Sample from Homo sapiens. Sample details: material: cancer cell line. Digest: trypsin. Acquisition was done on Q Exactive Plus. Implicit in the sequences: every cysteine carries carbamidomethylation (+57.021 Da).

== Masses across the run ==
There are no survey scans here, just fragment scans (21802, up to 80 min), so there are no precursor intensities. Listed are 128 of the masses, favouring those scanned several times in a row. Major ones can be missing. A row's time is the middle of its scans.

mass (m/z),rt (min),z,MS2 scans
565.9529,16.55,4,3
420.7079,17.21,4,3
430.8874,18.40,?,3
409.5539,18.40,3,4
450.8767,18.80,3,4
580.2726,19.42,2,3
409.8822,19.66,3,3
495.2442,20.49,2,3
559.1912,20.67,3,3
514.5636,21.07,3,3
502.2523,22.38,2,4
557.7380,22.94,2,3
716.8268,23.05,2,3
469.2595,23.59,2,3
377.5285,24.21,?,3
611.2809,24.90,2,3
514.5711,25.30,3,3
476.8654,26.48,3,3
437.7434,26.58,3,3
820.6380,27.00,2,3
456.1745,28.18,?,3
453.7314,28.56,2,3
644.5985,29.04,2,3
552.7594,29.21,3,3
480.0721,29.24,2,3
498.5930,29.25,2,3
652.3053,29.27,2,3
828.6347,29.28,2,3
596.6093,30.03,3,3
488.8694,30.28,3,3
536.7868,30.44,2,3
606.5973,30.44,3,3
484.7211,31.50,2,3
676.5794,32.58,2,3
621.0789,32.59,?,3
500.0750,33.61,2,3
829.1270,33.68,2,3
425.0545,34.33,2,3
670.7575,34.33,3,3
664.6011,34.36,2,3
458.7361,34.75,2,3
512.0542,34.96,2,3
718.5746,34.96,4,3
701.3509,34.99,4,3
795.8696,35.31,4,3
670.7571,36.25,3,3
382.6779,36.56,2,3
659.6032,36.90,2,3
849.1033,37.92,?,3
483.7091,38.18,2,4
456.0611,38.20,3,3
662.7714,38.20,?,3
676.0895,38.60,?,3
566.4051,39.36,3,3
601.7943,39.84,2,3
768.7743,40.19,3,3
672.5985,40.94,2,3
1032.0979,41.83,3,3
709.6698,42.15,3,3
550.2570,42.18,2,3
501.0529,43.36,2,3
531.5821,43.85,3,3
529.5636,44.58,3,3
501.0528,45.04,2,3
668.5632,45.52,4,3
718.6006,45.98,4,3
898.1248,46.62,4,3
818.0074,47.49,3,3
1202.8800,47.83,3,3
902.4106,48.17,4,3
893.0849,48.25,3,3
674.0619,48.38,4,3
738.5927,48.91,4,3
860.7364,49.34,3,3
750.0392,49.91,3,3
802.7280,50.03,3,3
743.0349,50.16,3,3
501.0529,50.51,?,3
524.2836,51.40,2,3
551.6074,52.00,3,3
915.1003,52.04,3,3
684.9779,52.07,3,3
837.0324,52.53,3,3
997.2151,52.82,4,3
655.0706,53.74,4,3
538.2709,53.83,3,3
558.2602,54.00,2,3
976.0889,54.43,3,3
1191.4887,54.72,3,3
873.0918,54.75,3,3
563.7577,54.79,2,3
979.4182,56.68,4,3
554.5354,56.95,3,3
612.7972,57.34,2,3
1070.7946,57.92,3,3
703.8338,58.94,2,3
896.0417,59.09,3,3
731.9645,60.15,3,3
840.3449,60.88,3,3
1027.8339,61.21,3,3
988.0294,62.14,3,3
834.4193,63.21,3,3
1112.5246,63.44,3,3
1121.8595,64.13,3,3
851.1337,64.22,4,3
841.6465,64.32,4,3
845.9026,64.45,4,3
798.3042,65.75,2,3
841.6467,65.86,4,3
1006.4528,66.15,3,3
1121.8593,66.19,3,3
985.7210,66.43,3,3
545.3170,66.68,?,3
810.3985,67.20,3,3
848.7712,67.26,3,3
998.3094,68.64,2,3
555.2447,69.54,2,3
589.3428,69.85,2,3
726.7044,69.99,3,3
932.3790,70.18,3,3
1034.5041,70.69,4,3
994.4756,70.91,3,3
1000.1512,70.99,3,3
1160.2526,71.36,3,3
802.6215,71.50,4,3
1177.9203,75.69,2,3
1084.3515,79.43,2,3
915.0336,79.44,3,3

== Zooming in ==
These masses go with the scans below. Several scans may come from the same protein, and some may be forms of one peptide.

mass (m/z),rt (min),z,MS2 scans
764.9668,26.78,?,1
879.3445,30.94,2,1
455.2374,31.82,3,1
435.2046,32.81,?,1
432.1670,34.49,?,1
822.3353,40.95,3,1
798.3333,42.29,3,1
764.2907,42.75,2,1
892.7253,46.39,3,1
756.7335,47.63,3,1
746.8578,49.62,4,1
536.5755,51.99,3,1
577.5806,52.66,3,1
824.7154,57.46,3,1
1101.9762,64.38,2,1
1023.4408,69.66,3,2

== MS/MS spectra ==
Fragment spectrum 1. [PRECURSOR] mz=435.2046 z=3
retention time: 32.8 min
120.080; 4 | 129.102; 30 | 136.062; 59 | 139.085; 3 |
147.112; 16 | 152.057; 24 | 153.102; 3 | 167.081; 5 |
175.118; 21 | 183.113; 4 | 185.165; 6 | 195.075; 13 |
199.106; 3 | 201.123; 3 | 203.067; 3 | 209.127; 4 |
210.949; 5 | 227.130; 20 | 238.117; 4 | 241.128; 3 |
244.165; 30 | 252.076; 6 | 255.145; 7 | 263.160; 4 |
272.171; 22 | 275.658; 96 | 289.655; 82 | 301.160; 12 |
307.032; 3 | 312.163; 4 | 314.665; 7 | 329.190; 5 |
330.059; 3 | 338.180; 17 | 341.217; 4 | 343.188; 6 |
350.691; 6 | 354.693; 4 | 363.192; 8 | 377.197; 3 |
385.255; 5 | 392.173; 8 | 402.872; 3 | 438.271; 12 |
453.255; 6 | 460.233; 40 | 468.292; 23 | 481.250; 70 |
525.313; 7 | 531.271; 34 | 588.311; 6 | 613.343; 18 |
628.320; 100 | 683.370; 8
First choice: SRGPT[Phospho]PPAMGPR - good, 95%; S[Phospho]RGPTPPAMGPR - speculative, 5%
The fragments leave the site open.
Fragment matches for the leading candidate: y1 = 175.118, b5-98^2 = 241.128, y2-17 = 255.145, y2 = 272.171, b6-98^2 = 289.655, b3 = 301.160, y3-17 = 312.163, y6^2 = 314.665, y3 = 329.190, b7-98^2 = 338.180, y7^2 = 363.192, y4 = 460.233, b5-98 = 481.250, y5 = 531.271, y6 = 628.320

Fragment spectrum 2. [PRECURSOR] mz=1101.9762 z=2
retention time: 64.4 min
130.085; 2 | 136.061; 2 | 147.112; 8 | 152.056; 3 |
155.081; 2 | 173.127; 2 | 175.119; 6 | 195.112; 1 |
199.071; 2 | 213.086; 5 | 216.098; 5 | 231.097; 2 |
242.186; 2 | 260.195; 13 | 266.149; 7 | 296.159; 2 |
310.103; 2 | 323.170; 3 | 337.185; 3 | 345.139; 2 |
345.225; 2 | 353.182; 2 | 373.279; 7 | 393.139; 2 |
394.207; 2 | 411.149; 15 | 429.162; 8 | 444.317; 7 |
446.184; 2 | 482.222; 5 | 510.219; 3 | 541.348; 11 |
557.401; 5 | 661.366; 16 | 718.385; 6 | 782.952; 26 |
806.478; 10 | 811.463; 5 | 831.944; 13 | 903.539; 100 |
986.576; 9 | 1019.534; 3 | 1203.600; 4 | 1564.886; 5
First choice: QSETVDQNS[Phospho]DSDEMLAILK - good, 90%; QSETVDQNSDS[Phospho]DEMLAILK - speculative, 10%
The fragments leave the site open.
Fragment matches for the leading candidate: y1-17 = 130.085, y1 = 147.112, b2-17 = 199.071, b2 = 216.098, y2-18 = 242.186, y2 = 260.195, b3 = 345.139, y3 = 373.279, b4-17 = 429.162, y4 = 444.317, b4 = 446.184, y5 = 557.401, y9 = 1019.534, y11-98 = 1203.600

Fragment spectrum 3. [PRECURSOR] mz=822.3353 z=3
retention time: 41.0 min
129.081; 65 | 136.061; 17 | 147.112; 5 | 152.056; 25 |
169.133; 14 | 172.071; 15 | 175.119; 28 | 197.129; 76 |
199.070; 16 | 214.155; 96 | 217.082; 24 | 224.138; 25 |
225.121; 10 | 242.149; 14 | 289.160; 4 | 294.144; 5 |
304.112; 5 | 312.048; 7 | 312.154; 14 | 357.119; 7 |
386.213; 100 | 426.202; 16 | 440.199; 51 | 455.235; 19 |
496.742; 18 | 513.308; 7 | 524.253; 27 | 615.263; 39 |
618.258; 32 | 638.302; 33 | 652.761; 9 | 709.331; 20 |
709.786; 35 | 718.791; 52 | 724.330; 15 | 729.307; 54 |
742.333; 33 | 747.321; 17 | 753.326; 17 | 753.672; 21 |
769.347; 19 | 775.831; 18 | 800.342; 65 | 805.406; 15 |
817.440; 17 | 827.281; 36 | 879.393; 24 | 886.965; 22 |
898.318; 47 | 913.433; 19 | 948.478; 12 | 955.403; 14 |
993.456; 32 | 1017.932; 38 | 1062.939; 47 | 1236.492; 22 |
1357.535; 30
First choice: QISES[Phospho]TNHIYSNLANCS[Phospho]PNR - tentative, 40%; QISEST[Phospho]NHIYSNLANCS[Phospho]PNR - speculative, 25%; QISESTNHIYS[Phospho]NLANCS[Phospho]PNR - speculative, 25%; QISESTNHIY[Phospho]SNLANCS[Phospho]PNR - speculative, 10%
The fragments leave the site open.
Fragment matches for the leading candidate: y1 = 175.119, internal SE-18 = 199.070, a2 = 214.155, internal SE = 217.082, b2-18 = 224.138, b2-17 = 225.121, b2 = 242.149, y2 = 289.160, b3-17 = 312.154, y5^2 = 357.119, y3 = 386.213, b8-98^2 = 440.199, y4-98 = 455.235, b9-98^2 = 496.742, y5-98 = 615.263, b10-18^2 = 618.258, b12-18^2 = 718.791, y6-98 = 729.307, b7-98 = 742.333, b13-17^2 = 775.831, y7-98 = 800.342, y6 = 827.281, b8-98 = 879.393, y7 = 898.318, y8-98 = 913.433, y16-98^2 = 955.403, b10-17 = 1236.492, y11-18 = 1357.535

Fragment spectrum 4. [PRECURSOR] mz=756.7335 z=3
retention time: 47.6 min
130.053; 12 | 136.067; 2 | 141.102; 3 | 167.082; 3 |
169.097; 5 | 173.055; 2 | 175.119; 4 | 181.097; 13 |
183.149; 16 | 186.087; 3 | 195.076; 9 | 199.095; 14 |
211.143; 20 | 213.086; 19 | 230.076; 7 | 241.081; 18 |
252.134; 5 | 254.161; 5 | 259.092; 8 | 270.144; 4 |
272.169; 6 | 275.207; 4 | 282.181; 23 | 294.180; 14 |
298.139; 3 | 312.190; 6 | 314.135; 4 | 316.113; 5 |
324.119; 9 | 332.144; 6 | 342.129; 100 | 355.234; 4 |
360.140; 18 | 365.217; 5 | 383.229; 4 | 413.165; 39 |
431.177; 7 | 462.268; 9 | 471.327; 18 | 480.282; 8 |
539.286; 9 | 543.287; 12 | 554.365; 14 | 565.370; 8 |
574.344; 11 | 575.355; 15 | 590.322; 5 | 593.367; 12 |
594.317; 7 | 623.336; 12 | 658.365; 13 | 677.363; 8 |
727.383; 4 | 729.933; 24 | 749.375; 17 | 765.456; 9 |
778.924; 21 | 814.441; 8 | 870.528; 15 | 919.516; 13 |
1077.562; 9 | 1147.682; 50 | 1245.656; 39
First choice: [Acetyl]-SETAPLAPTIPAPAEKT[Phospho]PVKK - firm, 99%
Fragment matches: internal AP-28 = 141.102, internal AP = 169.097, internal PL-28 = 183.149, internal PL = 211.143, b2-18 = 241.081, internal TAP-18 = 252.134, b2 = 259.092, internal TAP = 270.144, y2 = 275.207, internal APL = 282.181, internal PTI-18 = 294.180, internal PAE = 298.139, internal PTI = 312.190, a3 = 332.144, b3-18 = 342.129, b3 = 360.140, internal TAPL = 383.229, b4-18 = 413.165, b4 = 431.177, y4 = 471.327, internal PLAPT = 480.282, y9^2 = 539.286, y5-98 = 554.365, y11-98^2 = 574.344, internal PLAPTI = 593.367, y11^2 = 623.336, y14-98^2 = 729.933, y15-98^2 = 765.456, y14^2 = 778.924, y15^2 = 814.441, y17-98^2 = 870.528, y17^2 = 919.516, y9 = 1077.562, y11-98 = 1147.682, y11 = 1245.656

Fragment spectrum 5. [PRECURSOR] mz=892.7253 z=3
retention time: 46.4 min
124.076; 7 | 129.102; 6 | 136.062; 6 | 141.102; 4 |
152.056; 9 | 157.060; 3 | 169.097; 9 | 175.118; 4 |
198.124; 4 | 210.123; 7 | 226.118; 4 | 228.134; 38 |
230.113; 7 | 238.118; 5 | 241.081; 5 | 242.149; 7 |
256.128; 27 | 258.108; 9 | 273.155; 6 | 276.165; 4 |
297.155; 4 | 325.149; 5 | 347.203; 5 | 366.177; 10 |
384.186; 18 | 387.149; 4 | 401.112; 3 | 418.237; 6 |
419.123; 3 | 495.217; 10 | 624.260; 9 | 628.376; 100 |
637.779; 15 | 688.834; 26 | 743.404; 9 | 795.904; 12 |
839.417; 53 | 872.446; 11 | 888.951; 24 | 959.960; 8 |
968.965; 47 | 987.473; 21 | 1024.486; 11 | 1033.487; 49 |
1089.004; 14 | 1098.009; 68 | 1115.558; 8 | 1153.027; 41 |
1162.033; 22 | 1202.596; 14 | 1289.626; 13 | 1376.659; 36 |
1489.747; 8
First choice: SS[Phospho]VQEECVSTISSSKDEDPLAATR - fair, 70%; S[Phospho]SVQEECVSTISSSKDEDPLAATR - speculative, 30%
The fragments leave the site open.
Fragment matches for the leading candidate: b2-98 = 157.060, y1 = 175.118, internal VQ = 228.134, internal QE-28 = 230.113, b3-98 = 256.128, internal QE = 258.108, y2 = 276.165, y3 = 347.203, b4-98 = 384.186, internal QEE = 387.149, internal EEC-18 = 401.112, y4 = 418.237, internal EEC = 419.123, y6 = 628.376, y13^2 = 688.834, y7 = 743.404, y15^2 = 795.904, y16^2 = 839.417, y8 = 872.446, y17^2 = 888.951, y18-18^2 = 959.960, y18^2 = 968.965, y9 = 987.473, y19-18^2 = 1024.486, y19^2 = 1033.487, y20-18^2 = 1089.004, y20^2 = 1098.009, y10 = 1115.558, y21-18^2 = 1153.027, y21^2 = 1162.033, y11 = 1202.596, y12 = 1289.626, y13 = 1376.659, y14 = 1489.747

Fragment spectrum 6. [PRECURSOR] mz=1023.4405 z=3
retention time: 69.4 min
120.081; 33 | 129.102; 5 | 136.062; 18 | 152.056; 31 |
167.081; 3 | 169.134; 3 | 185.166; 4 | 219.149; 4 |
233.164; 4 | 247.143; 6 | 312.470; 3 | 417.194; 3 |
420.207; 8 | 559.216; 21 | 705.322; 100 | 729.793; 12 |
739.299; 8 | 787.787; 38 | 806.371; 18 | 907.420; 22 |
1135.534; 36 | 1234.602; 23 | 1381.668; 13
First choice: ESLSGDTGS[Phospho]LSCDNALFVIDTTPGMSADK - speculative, 30%; ESLSGDTGSLS[Phospho]CDNALFVIDTTPGMSADK - speculative, 25%; ESLSGDT[Phospho]GSLSCDNALFVIDTTPGMSADK - speculative, 15%; ESLS[Phospho]GDTGSLSCDNALFVIDTTPGMSADK - speculative, 10%
The fragments leave the site open.
Fragment matches for the leading candidate: immonium F = 120.081, y1-18 = 129.102, internal FV-28 = 219.149, internal FV = 247.143, b4 = 417.194, y4 = 420.207, internal PGMSAD = 559.216, y7 = 705.322, y8 = 806.371, y9 = 907.420, y11 = 1135.534, y12 = 1234.602, y13 = 1381.668

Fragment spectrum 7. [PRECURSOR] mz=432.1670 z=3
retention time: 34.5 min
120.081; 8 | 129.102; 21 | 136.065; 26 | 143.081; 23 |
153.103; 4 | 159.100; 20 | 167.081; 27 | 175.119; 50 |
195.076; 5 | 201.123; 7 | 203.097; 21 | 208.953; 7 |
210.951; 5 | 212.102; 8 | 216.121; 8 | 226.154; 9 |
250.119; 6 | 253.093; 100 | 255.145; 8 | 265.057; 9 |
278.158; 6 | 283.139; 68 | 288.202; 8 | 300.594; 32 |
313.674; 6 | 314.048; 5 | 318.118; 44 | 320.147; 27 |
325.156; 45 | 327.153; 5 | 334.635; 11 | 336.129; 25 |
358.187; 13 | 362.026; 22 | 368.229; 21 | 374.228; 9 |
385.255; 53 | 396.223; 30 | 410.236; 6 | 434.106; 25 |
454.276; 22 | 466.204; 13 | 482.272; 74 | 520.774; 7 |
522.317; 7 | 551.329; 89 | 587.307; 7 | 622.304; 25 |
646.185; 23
First choice: HDT[Phospho]PDPS[Phospho]PLR - firm, 99%
Fragment matches: y1 = 175.119, b2 = 253.093, internal PS[Phospho] = 265.057, y2 = 288.202, y5^2 = 325.156, b3-98 = 336.129, y3-17 = 368.229, y3 = 385.255, b3 = 434.106, y4-98 = 454.276, y5-98 = 551.329, b5 = 646.185

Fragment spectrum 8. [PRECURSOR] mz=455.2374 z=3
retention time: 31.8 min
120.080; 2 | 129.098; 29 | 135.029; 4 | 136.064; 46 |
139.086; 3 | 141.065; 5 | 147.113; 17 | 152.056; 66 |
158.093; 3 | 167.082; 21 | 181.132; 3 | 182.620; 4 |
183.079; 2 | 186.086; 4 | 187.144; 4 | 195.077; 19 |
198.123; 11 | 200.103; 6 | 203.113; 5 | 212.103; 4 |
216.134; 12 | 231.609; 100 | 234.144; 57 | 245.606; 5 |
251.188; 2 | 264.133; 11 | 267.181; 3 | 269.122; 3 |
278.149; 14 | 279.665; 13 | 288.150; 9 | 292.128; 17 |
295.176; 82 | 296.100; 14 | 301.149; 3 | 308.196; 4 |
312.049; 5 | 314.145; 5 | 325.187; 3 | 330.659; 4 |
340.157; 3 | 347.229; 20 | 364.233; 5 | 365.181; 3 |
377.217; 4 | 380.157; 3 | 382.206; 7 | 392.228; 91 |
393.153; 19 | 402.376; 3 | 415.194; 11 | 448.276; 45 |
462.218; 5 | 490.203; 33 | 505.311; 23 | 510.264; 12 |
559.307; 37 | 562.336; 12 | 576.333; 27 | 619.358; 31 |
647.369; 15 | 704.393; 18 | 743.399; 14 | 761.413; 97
First choice: KS[Phospho]PPLGGAQTISK - firm, 99%
Fragment matches: y1 = 147.113, internal GGA = 186.086, b2-98 = 198.123, internal AQ = 200.103, y2-18 = 216.134, y2 = 234.144, b4^2 = 245.606, y5-18^2 = 279.665, b3-98 = 295.176, b2 = 296.100, internal AQT = 301.149, internal PPL = 308.196, internal GGAQ = 314.145, internal PLGG = 325.187, b6^2 = 330.659, y3 = 347.229, b4-98 = 392.228, b3 = 393.153, y4 = 448.276, b4 = 490.203, b5-98 = 505.311, y5-17 = 559.307, b6-98 = 562.336, y5 = 576.333, b7-98 = 619.358, y6 = 647.369, y7 = 704.393, y8-18 = 743.399, y8 = 761.413

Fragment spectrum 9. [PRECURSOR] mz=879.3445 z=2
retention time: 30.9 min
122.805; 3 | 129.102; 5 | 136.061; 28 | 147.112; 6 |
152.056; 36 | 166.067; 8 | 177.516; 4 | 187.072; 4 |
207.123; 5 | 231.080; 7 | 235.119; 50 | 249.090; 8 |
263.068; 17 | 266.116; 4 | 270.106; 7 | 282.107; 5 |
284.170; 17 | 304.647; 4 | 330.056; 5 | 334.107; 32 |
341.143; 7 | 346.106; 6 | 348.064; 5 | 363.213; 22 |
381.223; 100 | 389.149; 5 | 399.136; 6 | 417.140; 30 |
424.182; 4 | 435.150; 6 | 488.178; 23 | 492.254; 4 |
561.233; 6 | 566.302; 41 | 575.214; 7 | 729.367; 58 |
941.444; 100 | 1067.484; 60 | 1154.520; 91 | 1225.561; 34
First choice: ADM[Oxidation]TASGS[Phospho]PDYGQPHK - firm, 98%
Fragment matches: y1-18 = 129.102, y1 = 147.112, b2 = 187.072, internal PH-28 = 207.123, internal M[Oxidation]T-18 = 231.080, internal PH = 235.119, internal M[Oxidation]T = 249.090, internal DM[Oxidation] = 263.068, b3-64 = 270.106, y2 = 284.170, b3 = 334.107, y3-18 = 363.213, y3 = 381.223, b4-18 = 417.140, b4 = 435.150, b5-18 = 488.178, y4-17 = 492.254, y5 = 566.302, b6-18 = 575.214, y6 = 729.367, y8 = 941.444, y10-98 = 1067.484, y11-98 = 1154.520, y12-98 = 1225.561

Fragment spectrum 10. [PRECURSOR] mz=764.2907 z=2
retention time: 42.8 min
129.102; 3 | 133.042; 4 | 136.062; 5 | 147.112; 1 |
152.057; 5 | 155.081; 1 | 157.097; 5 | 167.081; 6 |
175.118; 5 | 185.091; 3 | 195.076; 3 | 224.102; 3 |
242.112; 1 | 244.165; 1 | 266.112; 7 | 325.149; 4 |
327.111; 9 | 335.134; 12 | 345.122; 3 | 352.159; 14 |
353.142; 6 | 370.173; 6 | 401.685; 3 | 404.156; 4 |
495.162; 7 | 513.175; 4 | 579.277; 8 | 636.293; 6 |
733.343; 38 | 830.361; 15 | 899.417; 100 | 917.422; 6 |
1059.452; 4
First choice: EGPSCPS[Phospho]PGPFCR - good, 95%
Fragment matches: immonium C(cam) = 133.042, internal GP = 155.081, internal PS-28 = 157.097, internal PS-18 = 167.081, y1 = 175.118, internal PS = 185.091, internal GPS-18 = 224.102, internal GPS = 242.112, b3-18 = 266.112, internal PSC-18 = 327.111, internal PSC = 345.122, b4-18 = 353.142, y7-98^2 = 401.685, b5-18 = 513.175, y4 = 579.277, y5 = 636.293, y6 = 733.343, y8-98 = 899.417, y9-98 = 1059.452

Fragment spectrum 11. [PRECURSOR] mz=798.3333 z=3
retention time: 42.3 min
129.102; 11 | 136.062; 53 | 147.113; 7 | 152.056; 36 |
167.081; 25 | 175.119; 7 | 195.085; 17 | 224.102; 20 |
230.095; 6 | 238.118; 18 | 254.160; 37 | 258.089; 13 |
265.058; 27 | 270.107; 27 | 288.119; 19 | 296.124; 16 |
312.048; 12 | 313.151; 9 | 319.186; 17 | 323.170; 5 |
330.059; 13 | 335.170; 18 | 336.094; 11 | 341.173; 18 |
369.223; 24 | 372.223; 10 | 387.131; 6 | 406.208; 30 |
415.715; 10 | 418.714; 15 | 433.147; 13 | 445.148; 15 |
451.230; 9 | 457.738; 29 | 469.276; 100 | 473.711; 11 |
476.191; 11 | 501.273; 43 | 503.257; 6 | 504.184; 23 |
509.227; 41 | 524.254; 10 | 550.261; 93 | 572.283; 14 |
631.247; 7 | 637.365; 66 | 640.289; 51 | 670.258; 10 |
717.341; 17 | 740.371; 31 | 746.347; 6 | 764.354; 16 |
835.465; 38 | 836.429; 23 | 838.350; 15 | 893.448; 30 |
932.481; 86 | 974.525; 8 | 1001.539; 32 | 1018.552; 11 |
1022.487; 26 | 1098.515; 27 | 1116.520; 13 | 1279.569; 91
First choice: ESAAPAS[Phospho]PAPS[Phospho]PAPS[Phospho]PTPAPPQK - fair, 65%
Fragment matches: y1-18 = 129.102, y1 = 147.113, b3-18 = 270.107, b3 = 288.119, y6^2 = 319.186, internal PPQ = 323.170, internal PAS[Phospho] = 336.094, y3 = 372.223, internal PAS[Phospho]P = 433.147, y4 = 469.276, y10-98^2 = 501.273, internal PAS[Phospho]PA = 504.184, y10^2 = 550.261, internal PAPS[Phospho]PT = 631.247, y6 = 637.365, y14-98^2 = 717.341, b9-98 = 764.354, y8 = 835.465, y10-98 = 1001.539

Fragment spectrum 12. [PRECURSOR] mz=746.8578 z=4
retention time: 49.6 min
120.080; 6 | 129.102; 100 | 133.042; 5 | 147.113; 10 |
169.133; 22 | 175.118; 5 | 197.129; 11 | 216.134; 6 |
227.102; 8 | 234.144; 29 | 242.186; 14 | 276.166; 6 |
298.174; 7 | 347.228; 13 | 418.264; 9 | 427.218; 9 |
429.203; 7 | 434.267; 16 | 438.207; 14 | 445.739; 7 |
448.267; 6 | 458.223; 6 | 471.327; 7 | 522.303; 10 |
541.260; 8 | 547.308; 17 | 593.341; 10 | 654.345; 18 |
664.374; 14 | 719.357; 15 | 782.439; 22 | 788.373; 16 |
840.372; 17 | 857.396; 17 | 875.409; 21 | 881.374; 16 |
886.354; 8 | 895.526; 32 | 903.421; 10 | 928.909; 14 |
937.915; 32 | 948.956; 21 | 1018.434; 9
First choice: IKPVTENLVLSSHTGFCQSS[Phospho]GDEALSK - good, 90%
Fragment matches: immonium F = 120.080, y1-18 = 129.102, immonium C(cam) = 133.042, y1 = 147.113, y2-18 = 216.134, y2 = 234.144, b2 = 242.186, internal PVT = 298.174, y3 = 347.228, y4 = 418.264, internal PVTE = 427.218, y9-98^2 = 438.207, b8^2 = 448.267, internal TENL = 458.223, internal PVTEN = 541.260, y5 = 547.308, internal PVTENL = 654.345, y7 = 719.357, b7 = 782.439, y8-98 = 788.373, y9-98 = 875.409, y8 = 886.354, b8 = 895.526

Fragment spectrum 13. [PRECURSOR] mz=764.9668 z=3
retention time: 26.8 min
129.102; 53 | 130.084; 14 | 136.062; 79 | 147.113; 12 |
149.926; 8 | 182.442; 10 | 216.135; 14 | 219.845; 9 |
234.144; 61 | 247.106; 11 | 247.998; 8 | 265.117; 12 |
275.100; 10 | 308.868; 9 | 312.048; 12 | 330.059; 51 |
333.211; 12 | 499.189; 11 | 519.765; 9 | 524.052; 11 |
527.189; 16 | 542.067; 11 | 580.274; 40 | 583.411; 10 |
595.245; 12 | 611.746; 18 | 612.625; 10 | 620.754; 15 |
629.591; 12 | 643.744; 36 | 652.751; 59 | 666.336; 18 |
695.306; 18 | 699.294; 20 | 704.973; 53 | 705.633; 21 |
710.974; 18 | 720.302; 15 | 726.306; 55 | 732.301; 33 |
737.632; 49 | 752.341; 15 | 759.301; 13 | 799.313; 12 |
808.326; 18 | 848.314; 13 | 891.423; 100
First choice: EYDHM[Oxidation]NGSRES[Phospho]PVDCSVSK - fair, 80%; EYDHM[Oxidation]NGS[Phospho]RESPVDCSVSK - speculative, 10%
The fragments leave the site open.
Fragment matches for the leading candidate: y1-18 = 129.102, y1-17 = 130.084, y1 = 147.113, y2-18 = 216.135, y2 = 234.144, a2 = 265.117, b2-18 = 275.100, y3 = 333.211, b4-18 = 527.189, y5 = 580.274, b11-98^2 = 652.751, y6 = 695.306, parent-98^3 = 732.301, y14-98^2 = 752.341, parent-17^3 = 759.301, b14-98^2 = 808.326, b14-18^2 = 848.314, y8 = 891.423

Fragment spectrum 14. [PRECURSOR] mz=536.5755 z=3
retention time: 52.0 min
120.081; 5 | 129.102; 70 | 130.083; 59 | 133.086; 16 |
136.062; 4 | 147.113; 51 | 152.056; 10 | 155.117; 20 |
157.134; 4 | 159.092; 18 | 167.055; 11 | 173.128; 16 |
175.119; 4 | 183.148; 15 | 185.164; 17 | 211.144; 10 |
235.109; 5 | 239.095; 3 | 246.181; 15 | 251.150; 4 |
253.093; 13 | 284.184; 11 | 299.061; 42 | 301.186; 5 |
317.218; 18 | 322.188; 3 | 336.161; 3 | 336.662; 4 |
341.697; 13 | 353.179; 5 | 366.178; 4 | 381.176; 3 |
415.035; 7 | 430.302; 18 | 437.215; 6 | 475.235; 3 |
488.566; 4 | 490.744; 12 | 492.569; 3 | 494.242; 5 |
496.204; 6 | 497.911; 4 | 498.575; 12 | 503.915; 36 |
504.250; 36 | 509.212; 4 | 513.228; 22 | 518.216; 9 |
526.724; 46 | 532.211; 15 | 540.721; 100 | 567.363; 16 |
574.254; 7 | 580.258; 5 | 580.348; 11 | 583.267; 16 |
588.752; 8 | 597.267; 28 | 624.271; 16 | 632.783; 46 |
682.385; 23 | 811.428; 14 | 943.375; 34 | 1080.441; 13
First choice: S[Phospho]LTNDWEDHLAVK - good, 90%; SLT[Phospho]NDWEDHLAVK - speculative, 10%
The fragments leave the site open.
Fragment matches for the leading candidate: y1-18 = 129.102, y1 = 147.113, immonium W = 159.092, y2 = 246.181, internal HL = 251.150, a2 = 253.093, y5^2 = 284.184, y3 = 317.218, internal HLA = 322.188, y6^2 = 341.697, internal DHL = 366.178, y4 = 430.302, internal DHLA = 437.215, y8-17^2 = 490.744, parent-98^3 = 503.915, parent-98^3 13C = 504.250, b5-98 = 513.228, b9-98^2 = 540.721, y5 = 567.363, b10-98^2 = 597.267, b11-98^2 = 632.783, y6 = 682.385, y7 = 811.428, b8-98 = 943.375, b9-98 = 1080.441

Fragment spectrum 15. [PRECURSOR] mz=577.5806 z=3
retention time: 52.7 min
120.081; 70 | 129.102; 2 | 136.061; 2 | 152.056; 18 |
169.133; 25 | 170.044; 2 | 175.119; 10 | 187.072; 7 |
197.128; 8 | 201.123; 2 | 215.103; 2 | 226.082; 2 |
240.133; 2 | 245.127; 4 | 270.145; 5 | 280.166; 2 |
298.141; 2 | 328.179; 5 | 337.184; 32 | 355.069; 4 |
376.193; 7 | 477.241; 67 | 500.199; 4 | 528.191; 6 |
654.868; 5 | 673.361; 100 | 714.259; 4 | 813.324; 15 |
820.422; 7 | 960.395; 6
First choice: VDDDS[Phospho]LGEFPVTNSR - good, 90%
Fragment matches: immonium F = 120.081, internal PV-28 = 169.133, y1 = 175.119, internal GE = 187.072, internal PV = 197.128, internal VT = 201.123, b2 = 215.103, y2-17 = 245.127, y6-18^2 = 328.179, y6^2 = 337.184, y3 = 376.193, y4 = 477.241, y6 = 673.361, b8-98 = 813.324, y7 = 820.422, b9-98 = 960.395

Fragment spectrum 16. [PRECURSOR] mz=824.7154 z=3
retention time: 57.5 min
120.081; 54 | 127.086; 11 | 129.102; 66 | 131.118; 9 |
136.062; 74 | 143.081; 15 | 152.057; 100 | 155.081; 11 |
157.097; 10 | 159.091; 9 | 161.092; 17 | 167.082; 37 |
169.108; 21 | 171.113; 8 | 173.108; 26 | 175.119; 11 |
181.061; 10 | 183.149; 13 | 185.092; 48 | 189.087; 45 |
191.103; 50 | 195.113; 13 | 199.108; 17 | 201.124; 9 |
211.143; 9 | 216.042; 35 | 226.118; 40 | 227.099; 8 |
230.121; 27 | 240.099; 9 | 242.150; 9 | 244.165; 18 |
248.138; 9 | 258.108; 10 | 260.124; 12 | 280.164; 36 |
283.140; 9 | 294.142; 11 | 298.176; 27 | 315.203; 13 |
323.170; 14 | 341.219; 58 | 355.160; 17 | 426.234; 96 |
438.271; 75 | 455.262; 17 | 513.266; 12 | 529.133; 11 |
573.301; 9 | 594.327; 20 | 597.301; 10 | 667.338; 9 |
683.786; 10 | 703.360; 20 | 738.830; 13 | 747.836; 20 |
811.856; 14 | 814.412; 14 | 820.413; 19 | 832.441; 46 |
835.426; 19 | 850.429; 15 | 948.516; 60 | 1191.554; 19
First choice: KTPQGPPEIY[Phospho]SDTQFPSLQSTA - fair, 80%; KTPQGPPEIYS[Phospho]DTQFPSLQSTA - speculative, 5%
The fragments leave the site open.
Fragment matches for the leading candidate: immonium F = 120.081, y2 = 191.103, immonium Y(ph) = 216.042, y3-18 = 260.124, b4 = 455.262, y7 = 703.360, b13-18^2 = 738.830, b13^2 = 747.836, b14^2 = 811.856, b8 = 835.426, y8 = 850.429, b9 = 948.516, b10 = 1191.554

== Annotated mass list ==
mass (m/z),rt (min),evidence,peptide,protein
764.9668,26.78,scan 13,EYDHM[Oxidation]NGSRES[Phospho]PVDCSVSK (site uncertain),FLI1
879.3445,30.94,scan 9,ADM[Oxidation]TASGS[Phospho]PDYGQPHK,FLI1
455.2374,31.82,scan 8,KS[Phospho]PPLGGAQTISK,FLI1
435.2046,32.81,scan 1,SRGPT[Phospho]PPAMGPR (site uncertain),MAP7D1
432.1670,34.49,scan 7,HDT[Phospho]PDPS[Phospho]PLR,BUD13
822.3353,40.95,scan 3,QISES[Phospho]TNHIYSNLANCS[Phospho]PNR (site uncertain),KIT
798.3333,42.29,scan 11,ESAAPAS[Phospho]PAPS[Phospho]PAPS[Phospho]PTPAPPQK (uncertain),"MAP7D1, if the peptide is right"
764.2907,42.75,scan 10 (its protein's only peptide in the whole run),EGPSCPS[Phospho]PGPFCR,C2CD3 (rests on one peptide)
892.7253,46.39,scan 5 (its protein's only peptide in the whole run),SS[Phospho]VQEECVSTISSSKDEDPLAATR (site uncertain),TRMT10C (rests on one peptide)
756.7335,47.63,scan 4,[Acetyl]-SETAPLAPTIPAPAEKT[Phospho]PVKK,H1-3
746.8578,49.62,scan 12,IKPVTENLVLSSHTGFCQSS[Phospho]GDEALSK,ATRX
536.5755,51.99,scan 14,S[Phospho]LTNDWEDHLAVK (site uncertain),HSP90AB1 (or a close relative)
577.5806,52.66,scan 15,VDDDS[Phospho]LGEFPVTNSR,DPF2
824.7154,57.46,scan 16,KTPQGPPEIY[Phospho]SDTQFPSLQSTA (site uncertain),CDV3
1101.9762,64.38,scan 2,QSETVDQNS[Phospho]DSDEMLAILK (site uncertain),ATRX
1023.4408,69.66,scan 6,ESLSGDTGS[Phospho]LSCDNALFVIDTTPGMSADK (only a guess),"DNTTIP2, if the peptide is right"

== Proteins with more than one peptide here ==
- Scans 2 and 12: 2 peptides of Transcriptional regulator ATRX (ATRX, P46100). These scans cover residues 721-739 and 1226-1252 of its 2492 residues.
- Scans 8, 9 and 13: 3 peptides of Friend leukemia integration 1 transcription factor (FLI1, Q01543). These scans cover residues 32-47, 69-87 and 240-252 of its 452 residues.